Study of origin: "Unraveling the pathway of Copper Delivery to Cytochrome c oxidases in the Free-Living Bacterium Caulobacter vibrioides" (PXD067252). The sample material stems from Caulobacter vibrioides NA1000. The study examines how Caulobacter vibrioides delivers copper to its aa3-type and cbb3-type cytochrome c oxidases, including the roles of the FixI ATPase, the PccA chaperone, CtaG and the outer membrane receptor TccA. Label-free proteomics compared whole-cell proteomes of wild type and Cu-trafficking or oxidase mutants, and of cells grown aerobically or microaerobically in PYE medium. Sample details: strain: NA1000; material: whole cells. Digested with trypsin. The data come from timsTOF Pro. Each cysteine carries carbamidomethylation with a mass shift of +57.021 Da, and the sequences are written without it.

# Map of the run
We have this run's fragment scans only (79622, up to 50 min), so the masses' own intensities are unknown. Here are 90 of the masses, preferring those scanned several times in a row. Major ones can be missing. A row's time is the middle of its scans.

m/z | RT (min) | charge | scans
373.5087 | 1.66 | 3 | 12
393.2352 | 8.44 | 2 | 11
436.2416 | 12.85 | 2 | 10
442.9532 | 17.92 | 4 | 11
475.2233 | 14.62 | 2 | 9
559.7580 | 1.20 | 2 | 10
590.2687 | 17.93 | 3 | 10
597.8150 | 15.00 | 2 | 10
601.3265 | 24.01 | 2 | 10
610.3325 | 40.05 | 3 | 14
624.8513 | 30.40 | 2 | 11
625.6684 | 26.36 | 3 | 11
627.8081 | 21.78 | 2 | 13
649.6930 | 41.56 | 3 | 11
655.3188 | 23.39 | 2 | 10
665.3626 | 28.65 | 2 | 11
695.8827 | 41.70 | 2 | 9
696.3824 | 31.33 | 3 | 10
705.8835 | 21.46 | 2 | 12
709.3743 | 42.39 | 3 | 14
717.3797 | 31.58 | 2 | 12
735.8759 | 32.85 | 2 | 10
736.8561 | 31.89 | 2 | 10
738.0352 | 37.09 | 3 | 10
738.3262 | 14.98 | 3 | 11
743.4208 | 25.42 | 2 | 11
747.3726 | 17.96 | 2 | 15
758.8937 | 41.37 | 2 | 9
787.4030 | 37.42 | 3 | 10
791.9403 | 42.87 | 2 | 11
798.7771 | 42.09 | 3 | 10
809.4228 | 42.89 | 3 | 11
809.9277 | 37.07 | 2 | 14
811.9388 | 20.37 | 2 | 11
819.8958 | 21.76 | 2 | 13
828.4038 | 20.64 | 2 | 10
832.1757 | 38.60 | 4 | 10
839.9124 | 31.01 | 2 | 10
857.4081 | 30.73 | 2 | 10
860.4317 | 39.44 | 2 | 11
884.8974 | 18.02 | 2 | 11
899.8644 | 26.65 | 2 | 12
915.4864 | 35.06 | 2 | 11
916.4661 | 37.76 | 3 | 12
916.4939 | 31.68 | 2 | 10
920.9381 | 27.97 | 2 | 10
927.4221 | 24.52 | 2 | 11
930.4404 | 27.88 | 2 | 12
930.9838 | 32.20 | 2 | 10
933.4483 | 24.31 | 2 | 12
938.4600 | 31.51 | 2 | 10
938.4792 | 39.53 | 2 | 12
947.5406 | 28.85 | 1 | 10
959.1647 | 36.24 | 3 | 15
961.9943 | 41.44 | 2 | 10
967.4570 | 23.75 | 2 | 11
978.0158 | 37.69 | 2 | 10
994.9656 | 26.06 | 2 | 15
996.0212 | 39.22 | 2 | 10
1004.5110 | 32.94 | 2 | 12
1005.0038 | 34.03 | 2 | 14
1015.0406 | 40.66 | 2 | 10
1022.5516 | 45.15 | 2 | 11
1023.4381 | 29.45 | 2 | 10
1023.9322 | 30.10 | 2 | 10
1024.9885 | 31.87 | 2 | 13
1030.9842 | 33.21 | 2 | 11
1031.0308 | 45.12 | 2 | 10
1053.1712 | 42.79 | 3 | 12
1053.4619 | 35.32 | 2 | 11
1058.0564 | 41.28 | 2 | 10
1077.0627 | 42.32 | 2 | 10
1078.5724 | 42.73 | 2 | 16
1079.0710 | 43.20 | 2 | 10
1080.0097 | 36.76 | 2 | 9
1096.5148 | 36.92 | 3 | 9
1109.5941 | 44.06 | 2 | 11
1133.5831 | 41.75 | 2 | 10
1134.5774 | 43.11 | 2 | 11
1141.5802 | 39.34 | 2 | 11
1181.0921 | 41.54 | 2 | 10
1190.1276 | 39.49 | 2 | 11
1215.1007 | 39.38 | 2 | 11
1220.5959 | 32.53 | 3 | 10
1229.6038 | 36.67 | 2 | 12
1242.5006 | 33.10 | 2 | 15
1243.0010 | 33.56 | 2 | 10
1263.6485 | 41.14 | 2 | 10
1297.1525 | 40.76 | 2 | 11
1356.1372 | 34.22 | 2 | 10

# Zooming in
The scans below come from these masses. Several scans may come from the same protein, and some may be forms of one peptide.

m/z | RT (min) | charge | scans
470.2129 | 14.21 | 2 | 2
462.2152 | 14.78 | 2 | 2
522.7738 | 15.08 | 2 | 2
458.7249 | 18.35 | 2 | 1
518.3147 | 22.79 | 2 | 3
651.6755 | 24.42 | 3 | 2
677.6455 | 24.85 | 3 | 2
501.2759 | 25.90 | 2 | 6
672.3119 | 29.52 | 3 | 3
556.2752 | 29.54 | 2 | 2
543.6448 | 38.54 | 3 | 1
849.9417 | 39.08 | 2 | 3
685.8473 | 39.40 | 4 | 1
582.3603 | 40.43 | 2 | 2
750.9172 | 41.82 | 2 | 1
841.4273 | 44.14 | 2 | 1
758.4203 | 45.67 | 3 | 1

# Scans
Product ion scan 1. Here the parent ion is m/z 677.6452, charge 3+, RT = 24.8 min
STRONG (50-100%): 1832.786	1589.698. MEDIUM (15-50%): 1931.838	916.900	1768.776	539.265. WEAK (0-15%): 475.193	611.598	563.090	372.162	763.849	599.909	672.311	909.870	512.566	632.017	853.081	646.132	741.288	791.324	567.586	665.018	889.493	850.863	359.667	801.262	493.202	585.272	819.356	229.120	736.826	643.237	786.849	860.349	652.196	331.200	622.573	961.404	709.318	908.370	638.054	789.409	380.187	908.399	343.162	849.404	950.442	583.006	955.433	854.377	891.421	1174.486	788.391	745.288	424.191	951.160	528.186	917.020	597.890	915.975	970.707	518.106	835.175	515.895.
Possible identities: {"VVDQPDADHVTLTM[Oxidation]ECGK": 0.90}
Peak annotations:
- 493.202: y4
- 741.288: y6
- 854.377: y7
- 955.433: y8
- 1589.698: y14
- 1832.786: y16
- 916.900: y16^2
- 611.598: y16^3
- 1931.838: y17
- 475.193: y4-H2O
- 891.421: y8-CH4SO
- 786.849: y14-NH3^2
- 850.863: y15-NH3^2
- 1768.776: y16-CH4SO
- 908.370: y16-NH3^2
- 343.162: internal VDQ

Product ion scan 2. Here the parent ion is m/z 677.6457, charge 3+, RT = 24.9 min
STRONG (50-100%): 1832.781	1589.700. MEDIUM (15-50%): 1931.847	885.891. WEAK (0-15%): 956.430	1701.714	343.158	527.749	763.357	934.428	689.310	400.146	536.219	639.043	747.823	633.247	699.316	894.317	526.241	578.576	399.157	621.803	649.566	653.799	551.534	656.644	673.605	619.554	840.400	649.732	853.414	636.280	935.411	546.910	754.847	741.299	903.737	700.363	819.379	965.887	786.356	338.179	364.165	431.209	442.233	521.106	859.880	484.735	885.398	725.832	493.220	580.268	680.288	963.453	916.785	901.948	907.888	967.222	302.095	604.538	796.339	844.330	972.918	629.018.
The same precursor as scan 1 and at about the same time. Shared peaks include scan 1's y6, y14, y16 and y17.
Possible identities: {"VVDQPDADHVTLTM[Oxidation]ECGK": 0.90}
Peak annotations:
- 364.165: y3
- 741.299: y6
- 527.749: y9^2
- 653.799: y11^2
- 689.310: y12^2
- 1589.700: y14
- 1832.781: y16
- 1931.847: y17
- 442.233: b4
- 786.356: y14-H2O^2
- 907.888: y16-H2O^2
- 580.268: b11-H2O^2

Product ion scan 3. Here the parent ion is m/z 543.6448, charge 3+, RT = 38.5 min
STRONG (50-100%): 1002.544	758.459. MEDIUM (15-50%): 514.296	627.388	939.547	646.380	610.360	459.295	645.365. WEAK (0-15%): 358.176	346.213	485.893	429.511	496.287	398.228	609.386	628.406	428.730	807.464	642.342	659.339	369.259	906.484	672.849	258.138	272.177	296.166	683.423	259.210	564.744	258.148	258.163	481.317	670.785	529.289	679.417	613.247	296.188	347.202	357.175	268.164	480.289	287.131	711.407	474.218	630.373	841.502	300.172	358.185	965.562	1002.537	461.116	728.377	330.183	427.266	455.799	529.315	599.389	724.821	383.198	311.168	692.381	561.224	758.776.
Possible identities: {"KQSAVIPM[Oxidation]LWLAQK": 0.90}
Peak annotations:
- 346.213: y3
- 459.295: y4
- 645.365: y5
- 758.459: y6
- 1002.544: y8
- 514.296: b5
- 627.388: b6
- 258.148: y2-NH3
- 841.502: y7-CH4SO
- 496.287: b5-H2O
- 610.360: b6-NH3
- 599.389: a6

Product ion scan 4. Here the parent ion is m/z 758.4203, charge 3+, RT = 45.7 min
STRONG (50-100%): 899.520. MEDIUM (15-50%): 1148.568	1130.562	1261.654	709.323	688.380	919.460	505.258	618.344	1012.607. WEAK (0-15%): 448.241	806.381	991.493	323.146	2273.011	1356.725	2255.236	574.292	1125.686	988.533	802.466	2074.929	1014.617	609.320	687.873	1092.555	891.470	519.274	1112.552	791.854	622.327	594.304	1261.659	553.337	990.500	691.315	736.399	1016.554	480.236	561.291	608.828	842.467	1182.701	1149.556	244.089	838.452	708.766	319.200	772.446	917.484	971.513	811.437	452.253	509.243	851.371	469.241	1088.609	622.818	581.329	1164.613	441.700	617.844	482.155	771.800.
Possible identities: {"GGHAGTLDPLATGILPIALGEATK": 0.99}
Peak annotations:
- 319.200: y3
- 448.241: y4
- 505.258: y5
- 618.344: y6
- 802.466: y8
- 899.520: y9
- 1012.607: y10
- 1125.686: y11
- 1182.701: y12
- 323.146: b4
- 594.304: b7
- 709.323: b8
- 806.381: b9
- 919.460: b10
- 990.500: b11
- 1148.568: b13
- 1261.654: b14
- 687.873: b15^2
- 736.399: b16^2
- 691.315: b8-H2O
- 1130.562: b13-H2O
- 622.327: b14-H2O^2
- 1356.725: b15-H2O
- 891.470: a10
- 553.337: internal PLATGI
- 581.329: internal PIALGE

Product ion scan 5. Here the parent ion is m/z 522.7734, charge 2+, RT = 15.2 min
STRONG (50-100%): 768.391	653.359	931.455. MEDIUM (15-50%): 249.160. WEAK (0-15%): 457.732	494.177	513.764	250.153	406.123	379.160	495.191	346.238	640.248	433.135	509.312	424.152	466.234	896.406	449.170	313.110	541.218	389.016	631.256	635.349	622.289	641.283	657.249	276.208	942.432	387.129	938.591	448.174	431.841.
Possible identities: {"LYDGSYAKK": 0.99}
Peak annotations:
- 509.312: y4
- 653.359: y6
- 768.391: y7
- 931.455: y8
- 466.234: y8^2
- 635.349: y6-H2O
- 249.160: a2
- 513.764: precursor-H2O^2
- 379.160: internal GSYA

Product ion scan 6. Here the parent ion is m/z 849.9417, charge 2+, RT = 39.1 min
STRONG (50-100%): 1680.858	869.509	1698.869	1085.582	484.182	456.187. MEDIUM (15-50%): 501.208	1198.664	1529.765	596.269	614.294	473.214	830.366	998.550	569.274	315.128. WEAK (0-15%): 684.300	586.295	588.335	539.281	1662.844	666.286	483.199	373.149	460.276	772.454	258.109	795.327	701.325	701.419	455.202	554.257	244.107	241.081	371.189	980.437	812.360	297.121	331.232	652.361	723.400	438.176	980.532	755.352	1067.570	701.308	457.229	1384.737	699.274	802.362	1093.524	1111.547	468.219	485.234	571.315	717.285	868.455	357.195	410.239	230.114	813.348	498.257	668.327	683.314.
Possible identities: {"QEGWISEPAIQEIAK": 0.99}
Peak annotations:
- 331.232: y3
- 460.276: y4
- 588.335: y5
- 701.419: y6
- 772.454: y7
- 869.509: y8
- 998.550: y9
- 1085.582: y10
- 1198.664: y11
- 1384.737: y12
- 258.109: b2
- 315.128: b3
- 501.208: b4
- 614.294: b5
- 701.325: b6
- 830.366: b7
- 1111.547: b10
- 980.532: y9-H2O
- 1067.570: y10-H2O
- 241.081: b2-NH3
- 297.121: b3-H2O
- 483.199: b4-H2O
- 484.182: b4-NH3
- 683.314: b6-H2O
- 684.300: b6-NH3
- 812.360: b7-H2O
- 980.437: b9-H2O
- 1093.524: b10-H2O
- 230.114: a2
- 473.214: a4
- 586.295: a5
- 1698.869: precursor
- 244.107: internal GW
- 371.189: internal IQE
- 373.149: internal EGW
- 410.239: internal PAIQ
- 539.281: internal PAIQE
- 652.361: internal PAIQEI

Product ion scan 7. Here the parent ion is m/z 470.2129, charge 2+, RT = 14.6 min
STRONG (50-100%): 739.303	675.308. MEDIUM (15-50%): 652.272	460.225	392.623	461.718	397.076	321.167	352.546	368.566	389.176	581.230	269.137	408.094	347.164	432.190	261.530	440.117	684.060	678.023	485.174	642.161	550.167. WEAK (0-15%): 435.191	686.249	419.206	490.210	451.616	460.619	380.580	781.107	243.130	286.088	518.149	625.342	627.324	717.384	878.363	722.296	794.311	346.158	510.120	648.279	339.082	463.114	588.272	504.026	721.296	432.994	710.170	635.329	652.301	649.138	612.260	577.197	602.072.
Possible identities: {"TVSAM[Oxidation]SGDR": 0.99}
Peak annotations:
- 347.164: y3
- 581.230: y5
- 652.272: y6
- 739.303: y7
- 588.272: y6-CH4SO
- 675.308: y7-CH4SO
- 721.296: y7-H2O

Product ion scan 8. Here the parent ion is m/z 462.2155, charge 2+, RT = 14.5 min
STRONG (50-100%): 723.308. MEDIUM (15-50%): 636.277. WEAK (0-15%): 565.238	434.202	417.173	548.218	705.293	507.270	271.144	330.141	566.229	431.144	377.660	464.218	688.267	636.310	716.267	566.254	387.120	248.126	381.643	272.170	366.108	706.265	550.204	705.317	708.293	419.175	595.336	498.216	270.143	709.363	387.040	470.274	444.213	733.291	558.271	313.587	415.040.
Against scan 7, the neutral mass is about 15.99 Da lighter. Shifted by that mass: that scan's y5 to 565.238, y6 to 636.277, y7 to 723.308.
Possible identities: {"TVSAMSGDR": 0.99}
Peak annotations:
- 434.202: y4
- 565.238: y5
- 636.277: y6
- 723.308: y7
- 330.141: y3-NH3
- 417.173: y4-NH3
- 548.218: y5-NH3
- 705.293: y7-H2O
- 270.143: b3-H2O

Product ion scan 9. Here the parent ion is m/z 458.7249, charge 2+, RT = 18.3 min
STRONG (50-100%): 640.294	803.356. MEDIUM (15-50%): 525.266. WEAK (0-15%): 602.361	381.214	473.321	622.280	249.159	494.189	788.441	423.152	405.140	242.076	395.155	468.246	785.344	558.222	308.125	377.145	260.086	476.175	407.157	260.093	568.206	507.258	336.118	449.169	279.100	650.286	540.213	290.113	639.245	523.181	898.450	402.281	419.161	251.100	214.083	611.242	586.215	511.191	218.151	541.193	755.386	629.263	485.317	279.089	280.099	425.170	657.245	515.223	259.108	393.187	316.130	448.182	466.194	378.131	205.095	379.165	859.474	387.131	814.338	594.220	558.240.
Compared with scan 5, the neutral mass is about 128.10 Da lighter. Shifted by that mass: scan 5's y4 to 381.214 (y3 here), y6 to 525.266 (y5 here), y7 to 640.294 (y6 here), y8 to 803.356 (y7 here).
Possible identities: {"LYDGSYAK": 0.99}
Peak annotations:
- 218.151: y2
- 381.214: y3
- 468.246: y4
- 525.266: y5
- 640.294: y6
- 803.356: y7
- 507.258: y5-H2O
- 622.280: y6-H2O
- 785.344: y7-H2O
- 249.159: a2
- 242.076: internal DGS-H2O
- 260.086: internal DGS
- 279.100: internal YD
- 290.113: internal GSY-H2O
- 308.125: internal GSY
- 336.118: internal YDG
- 423.152: internal YDGS

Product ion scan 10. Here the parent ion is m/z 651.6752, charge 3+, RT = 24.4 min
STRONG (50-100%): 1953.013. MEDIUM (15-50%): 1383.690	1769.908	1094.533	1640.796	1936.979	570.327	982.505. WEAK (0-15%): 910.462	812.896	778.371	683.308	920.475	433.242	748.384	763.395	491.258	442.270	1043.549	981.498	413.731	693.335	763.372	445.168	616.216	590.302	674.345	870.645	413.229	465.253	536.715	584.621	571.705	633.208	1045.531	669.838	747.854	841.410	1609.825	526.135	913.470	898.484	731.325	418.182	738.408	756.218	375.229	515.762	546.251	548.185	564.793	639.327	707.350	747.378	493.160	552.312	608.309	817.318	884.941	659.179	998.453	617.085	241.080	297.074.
Possible identities: {"LAKEQPASFAFSKDSQAK": 0.99}
Peak annotations:
- 433.242: y4
- 763.395: y7
- 910.462: y8
- 981.498: y9
- 491.258: y9^2
- 564.793: y10^2
- 608.309: y11^2
- 1383.690: y13
- 1640.796: y15
- 884.941: y16^2
- 590.302: y16^3
- 920.475: y17^2
- 442.270: b4
- 570.327: b5
- 738.408: b7
- 413.229: b8^2
- 1043.549: b10
- 639.327: b12^2
- 747.378: y14-H2O^2
- 747.854: y14-NH3^2
- 552.312: b5-H2O
- 1953.013: precursor

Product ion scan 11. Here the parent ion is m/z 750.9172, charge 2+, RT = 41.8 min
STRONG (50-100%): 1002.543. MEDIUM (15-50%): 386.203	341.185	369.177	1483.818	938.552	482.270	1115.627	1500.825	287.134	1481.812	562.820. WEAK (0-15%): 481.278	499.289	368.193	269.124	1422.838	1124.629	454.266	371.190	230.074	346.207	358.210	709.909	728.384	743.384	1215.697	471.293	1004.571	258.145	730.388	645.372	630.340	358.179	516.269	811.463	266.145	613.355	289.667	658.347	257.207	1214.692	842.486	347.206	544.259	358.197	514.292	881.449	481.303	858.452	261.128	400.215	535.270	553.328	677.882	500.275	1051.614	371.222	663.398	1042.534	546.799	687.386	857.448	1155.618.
Relative to scan 3, this peptide measures about 128.09 Da lighter. Recurring here: that scan's y3, y5 and y8. Shifted by that mass: scan 3's b5 to 386.203 (b4 here), b6 to 499.289 (b5 here).
Possible identities: {"QSAVIPM[Oxidation]LWLAQK": 0.99}
Peak annotations:
- 346.207: y3
- 645.372: y5
- 1002.543: y8
- 1115.627: y9
- 1214.692: y10
- 287.134: b3
- 386.203: b4
- 499.289: b5
- 743.384: b7
- 1042.534: b9
- 1155.618: b10
- 258.145: y2-NH3
- 371.222: y6-NH3^2
- 677.882: y12-H2O^2
- 269.124: b3-H2O
- 368.193: b4-H2O
- 369.177: b4-NH3
- 481.278: b5-H2O
- 358.210: a4
- 471.293: a5
- 1500.825: precursor
- 261.128: internal M[Oxidation]L
- 358.179: internal IPM[Oxidation]
- 544.259: internal PM[Oxidation]LW
- 728.384: internal PM[Oxidation]LWLA

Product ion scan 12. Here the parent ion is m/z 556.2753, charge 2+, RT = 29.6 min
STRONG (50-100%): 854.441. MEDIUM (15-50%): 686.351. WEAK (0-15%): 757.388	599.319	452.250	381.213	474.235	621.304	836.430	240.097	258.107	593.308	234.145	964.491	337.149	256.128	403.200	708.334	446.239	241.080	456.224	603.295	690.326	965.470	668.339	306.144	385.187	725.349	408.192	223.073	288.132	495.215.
Possible identities: {"EQPASFAFSK": 0.99}
Peak annotations:
- 234.145: y2
- 381.213: y3
- 452.250: y4
- 599.319: y5
- 686.351: y6
- 757.388: y7
- 854.441: y8
- 258.107: b2
- 668.339: y6-H2O
- 836.430: y8-H2O
- 964.491: y9-H2O
- 965.470: y9-NH3
- 240.097: b2-H2O
- 241.080: b2-NH3
- 337.149: b3-H2O
- 408.192: b4-H2O
- 495.215: b5-H2O
- 256.128: internal PAS
- 288.132: internal ASF-H2O
- 306.144: internal ASF
- 403.200: internal PASF
- 474.235: internal PASFA
- 621.304: internal PASFAF

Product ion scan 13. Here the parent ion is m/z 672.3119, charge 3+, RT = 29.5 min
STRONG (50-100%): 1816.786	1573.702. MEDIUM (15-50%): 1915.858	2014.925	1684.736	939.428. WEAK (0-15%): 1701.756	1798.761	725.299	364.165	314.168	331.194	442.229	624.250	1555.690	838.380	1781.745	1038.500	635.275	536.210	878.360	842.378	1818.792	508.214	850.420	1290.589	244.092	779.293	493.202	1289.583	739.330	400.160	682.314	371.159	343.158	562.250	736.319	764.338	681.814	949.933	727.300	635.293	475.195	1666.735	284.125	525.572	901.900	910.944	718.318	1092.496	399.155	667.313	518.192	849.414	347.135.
Against scan 1, the neutral mass is about 16.00 Da lighter. Recurring here: scan 1's y4. Shifted by that mass: scan 1's y6 to 725.299, y7 to 838.380, y8 to 939.428, y14 to 1573.702, y16 to 1816.786.
Possible identities: {"VVDQPDADHVTLTMECGK": 0.99}
Peak annotations:
- 364.165: y3
- 493.202: y4
- 624.250: y5
- 725.299: y6
- 838.380: y7
- 939.428: y8
- 1038.500: y9
- 1290.589: y11
- 1573.702: y14
- 1701.756: y15
- 1816.786: y16
- 1915.858: y17
- 314.168: b3
- 442.229: b4
- 347.135: y3-NH3
- 475.195: y4-H2O
- 1555.690: y14-H2O
- 1684.736: y15-NH3
- 842.378: y15-H2O^2
- 1798.761: y16-H2O
- 2014.925: precursor
- 244.092: internal DQ
- 284.125: internal PDA
- 536.210: internal PDADH
- 635.275: internal PDADHV

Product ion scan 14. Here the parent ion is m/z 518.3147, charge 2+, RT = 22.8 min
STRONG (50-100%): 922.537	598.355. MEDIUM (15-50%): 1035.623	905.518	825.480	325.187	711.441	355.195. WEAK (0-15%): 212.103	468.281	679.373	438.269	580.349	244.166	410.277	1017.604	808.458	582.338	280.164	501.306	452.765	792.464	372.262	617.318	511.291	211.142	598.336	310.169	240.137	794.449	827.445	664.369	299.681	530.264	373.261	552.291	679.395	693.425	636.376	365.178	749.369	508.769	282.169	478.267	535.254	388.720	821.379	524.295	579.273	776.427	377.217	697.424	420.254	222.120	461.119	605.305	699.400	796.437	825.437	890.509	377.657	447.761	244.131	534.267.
Possible identities: {"IPNLPEKPK": 0.99}
Peak annotations:
- 244.166: y2
- 372.262: y3
- 501.306: y4
- 598.355: y5
- 299.681: y5^2
- 711.441: y6
- 825.480: y7
- 922.537: y8
- 211.142: b2
- 325.187: b3
- 438.269: b4
- 664.369: b6
- 792.464: b7
- 580.349: y5-H2O
- 693.425: y6-H2O
- 808.458: y7-NH3
- 905.518: y8-NH3
- 452.765: y8-H2O^2
- 420.254: b4-H2O
- 410.277: a4
- 636.376: a6
- 1035.623: precursor
- 212.103: internal PN
- 355.195: internal PEK
- 468.281: internal LPEK
- 679.373: internal PNLPEK

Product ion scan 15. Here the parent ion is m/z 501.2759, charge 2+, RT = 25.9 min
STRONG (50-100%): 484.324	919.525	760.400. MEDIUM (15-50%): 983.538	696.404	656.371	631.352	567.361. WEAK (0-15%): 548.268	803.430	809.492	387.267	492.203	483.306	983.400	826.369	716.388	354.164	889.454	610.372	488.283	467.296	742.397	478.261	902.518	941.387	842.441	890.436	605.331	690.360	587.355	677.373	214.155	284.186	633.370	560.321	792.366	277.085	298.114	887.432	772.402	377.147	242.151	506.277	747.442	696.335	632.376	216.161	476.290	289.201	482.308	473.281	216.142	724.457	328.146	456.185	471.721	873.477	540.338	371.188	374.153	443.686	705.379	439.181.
Possible identities: {"QLEM[Oxidation]PVIR": 0.99}
Peak annotations:
- 387.267: y3
- 484.324: y4
- 631.352: y5
- 760.400: y6
- 873.477: y7
- 242.151: b2
- 371.188: b3
- 467.296: y4-NH3
- 354.164: b3-NH3
- 696.335: b6-H2O
- 214.155: a2

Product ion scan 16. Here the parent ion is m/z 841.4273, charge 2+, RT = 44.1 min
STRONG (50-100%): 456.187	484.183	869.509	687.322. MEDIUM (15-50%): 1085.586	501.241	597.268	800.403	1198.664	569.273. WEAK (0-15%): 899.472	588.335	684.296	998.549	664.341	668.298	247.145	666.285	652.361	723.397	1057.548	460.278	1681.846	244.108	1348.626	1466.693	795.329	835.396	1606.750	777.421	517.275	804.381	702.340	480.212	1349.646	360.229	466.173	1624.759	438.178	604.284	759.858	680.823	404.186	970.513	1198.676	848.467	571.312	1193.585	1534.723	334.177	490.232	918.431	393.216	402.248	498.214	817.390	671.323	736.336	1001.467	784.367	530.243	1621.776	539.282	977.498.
Against scan 6, this peptide measures about 17.03 Da lighter. Recurring here: scan 6's y4, y5, y8, y9, y10 and y11. Moved by the same mass: that scan's b4 to 484.183, b5 to 597.268, b6 to 684.296.
Possible identities: {"[Gln->pyro-Glu]-QEGWISEPAIQEIAK": 0.90}
Peak annotations:
- 460.278: y4
- 588.335: y5
- 869.509: y8
- 998.549: y9
- 1085.586: y10
- 1198.664: y11
- 484.183: b4
- 597.268: b5
- 684.296: b6
- 571.312: y5-NH3
- 466.173: b4-H2O
- 666.285: b6-H2O
- 795.329: b7-H2O
- 456.187: a4
- 569.273: a5
- 1681.846: precursor
- 244.108: internal GW
- 539.282: internal PAIQE
- 652.361: internal PAIQEI
Apparently also in the isolation window: AYVSNTGAATTWTAASAVLWPGDGR, 3+, precursor 841.75. Ions: b3 334.177, y4 404.186, y5 501.241, y6 687.322, y7 800.403, b9 835.396, y8 899.472, y9 970.513, y10 1057.548, b15 1466.693, b17 1624.759

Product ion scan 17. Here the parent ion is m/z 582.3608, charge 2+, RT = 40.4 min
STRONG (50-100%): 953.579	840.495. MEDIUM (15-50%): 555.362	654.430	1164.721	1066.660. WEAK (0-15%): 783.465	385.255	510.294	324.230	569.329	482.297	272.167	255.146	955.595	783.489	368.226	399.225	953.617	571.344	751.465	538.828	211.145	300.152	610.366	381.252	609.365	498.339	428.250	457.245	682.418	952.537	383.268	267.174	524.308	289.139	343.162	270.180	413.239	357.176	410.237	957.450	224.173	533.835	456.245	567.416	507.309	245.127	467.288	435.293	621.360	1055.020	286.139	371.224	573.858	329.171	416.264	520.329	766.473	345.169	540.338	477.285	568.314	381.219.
Possible identities: {"PILGEVGILPR": 0.90}
Peak annotations:
- 272.167: y2
- 385.255: y3
- 498.339: y4
- 555.362: y5
- 654.430: y6
- 783.465: y7
- 840.495: y8
- 953.579: y9
- 477.285: y9^2
- 1066.660: y10
- 533.835: y10^2
- 211.145: b2
- 324.230: b3
- 381.252: b4
- 510.294: b5
- 609.365: b6
- 255.146: y2-NH3
- 368.226: y3-NH3
- 482.297: a5
- 573.858: precursor-NH3^2
- 270.180: internal VGI
- 286.139: internal GEV
- 343.162: internal GEVG
- 383.268: internal VGIL
- 399.225: internal LGEV
- 413.239: internal ILGE

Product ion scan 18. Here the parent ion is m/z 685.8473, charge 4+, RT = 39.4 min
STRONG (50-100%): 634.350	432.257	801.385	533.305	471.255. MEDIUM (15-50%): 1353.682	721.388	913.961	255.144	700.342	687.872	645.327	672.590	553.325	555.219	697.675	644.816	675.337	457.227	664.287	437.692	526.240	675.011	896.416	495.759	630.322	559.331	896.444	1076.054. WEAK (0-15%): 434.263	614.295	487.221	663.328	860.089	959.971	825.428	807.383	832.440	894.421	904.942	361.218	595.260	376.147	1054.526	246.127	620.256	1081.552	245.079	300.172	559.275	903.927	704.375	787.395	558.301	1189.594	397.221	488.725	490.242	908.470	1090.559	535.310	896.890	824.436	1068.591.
Possible identities: {"KGDAVSGWLCLDKPYDLTSTTAVSR": 0.90}
Peak annotations:
- 361.218: y3
- 432.257: y4
- 533.305: y5
- 634.350: y6
- 721.388: y7
- 913.961: y16^2
- 471.255: b5
- 801.385: b8
- 959.971: b17^2
- 825.428: y15-NH3^2
- 904.942: y16-H2O^2
- 1054.526: y18-H2O^2
- 894.421: b16-H2O^2
- 376.147: internal PYD

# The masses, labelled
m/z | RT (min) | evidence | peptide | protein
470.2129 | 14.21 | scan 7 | TVSAM[Oxidation]SGDR | truB
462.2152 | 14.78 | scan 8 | TVSAMSGDR | truB
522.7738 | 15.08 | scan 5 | LYDGSYAKK | nuoE
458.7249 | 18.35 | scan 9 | LYDGSYAK | nuoE
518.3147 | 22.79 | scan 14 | IPNLPEKPK | nuoE
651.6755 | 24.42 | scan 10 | LAKEQPASFAFSKDSQAK | nuoE
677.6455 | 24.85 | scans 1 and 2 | VVDQPDADHVTLTM[Oxidation]ECGK | truB
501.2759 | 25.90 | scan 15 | QLEM[Oxidation]PVIR | nuoE
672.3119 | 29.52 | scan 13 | VVDQPDADHVTLTMECGK | truB
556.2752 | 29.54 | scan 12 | EQPASFAFSK | nuoE
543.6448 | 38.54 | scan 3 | KQSAVIPM[Oxidation]LWLAQK | nuoE
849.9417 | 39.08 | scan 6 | QEGWISEPAIQEIAK | nuoE
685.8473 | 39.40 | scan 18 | KGDAVSGWLCLDKPYDLTSTTAVSR | truB
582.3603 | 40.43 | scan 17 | PILGEVGILPR | pnp
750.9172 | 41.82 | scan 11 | QSAVIPM[Oxidation]LWLAQK | nuoE
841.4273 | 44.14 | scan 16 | [Gln->pyro-Glu]-QEGWISEPAIQEIAK | nuoE
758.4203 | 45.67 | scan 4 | GGHAGTLDPLATGILPIALGEATK | truB

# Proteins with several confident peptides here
- Scans 1, 2, 4, 7, 8, 13 and 18: 4 peptides of tRNA pseudouridine synthase B (truB, P58063). These scans cover residues 6-30, 40-63, 159-176 and 281-289 of its 310 residues.
- Scans 3, 5, 6, 9, 10, 11, 12, 14, 15 and 16: 9 peptides of NADH-quinone oxidoreductase chain E (nuoE, A0A0H3C808). These scans cover residues 6-23, 36-72, 200-208 and 211-219 of its 228 residues.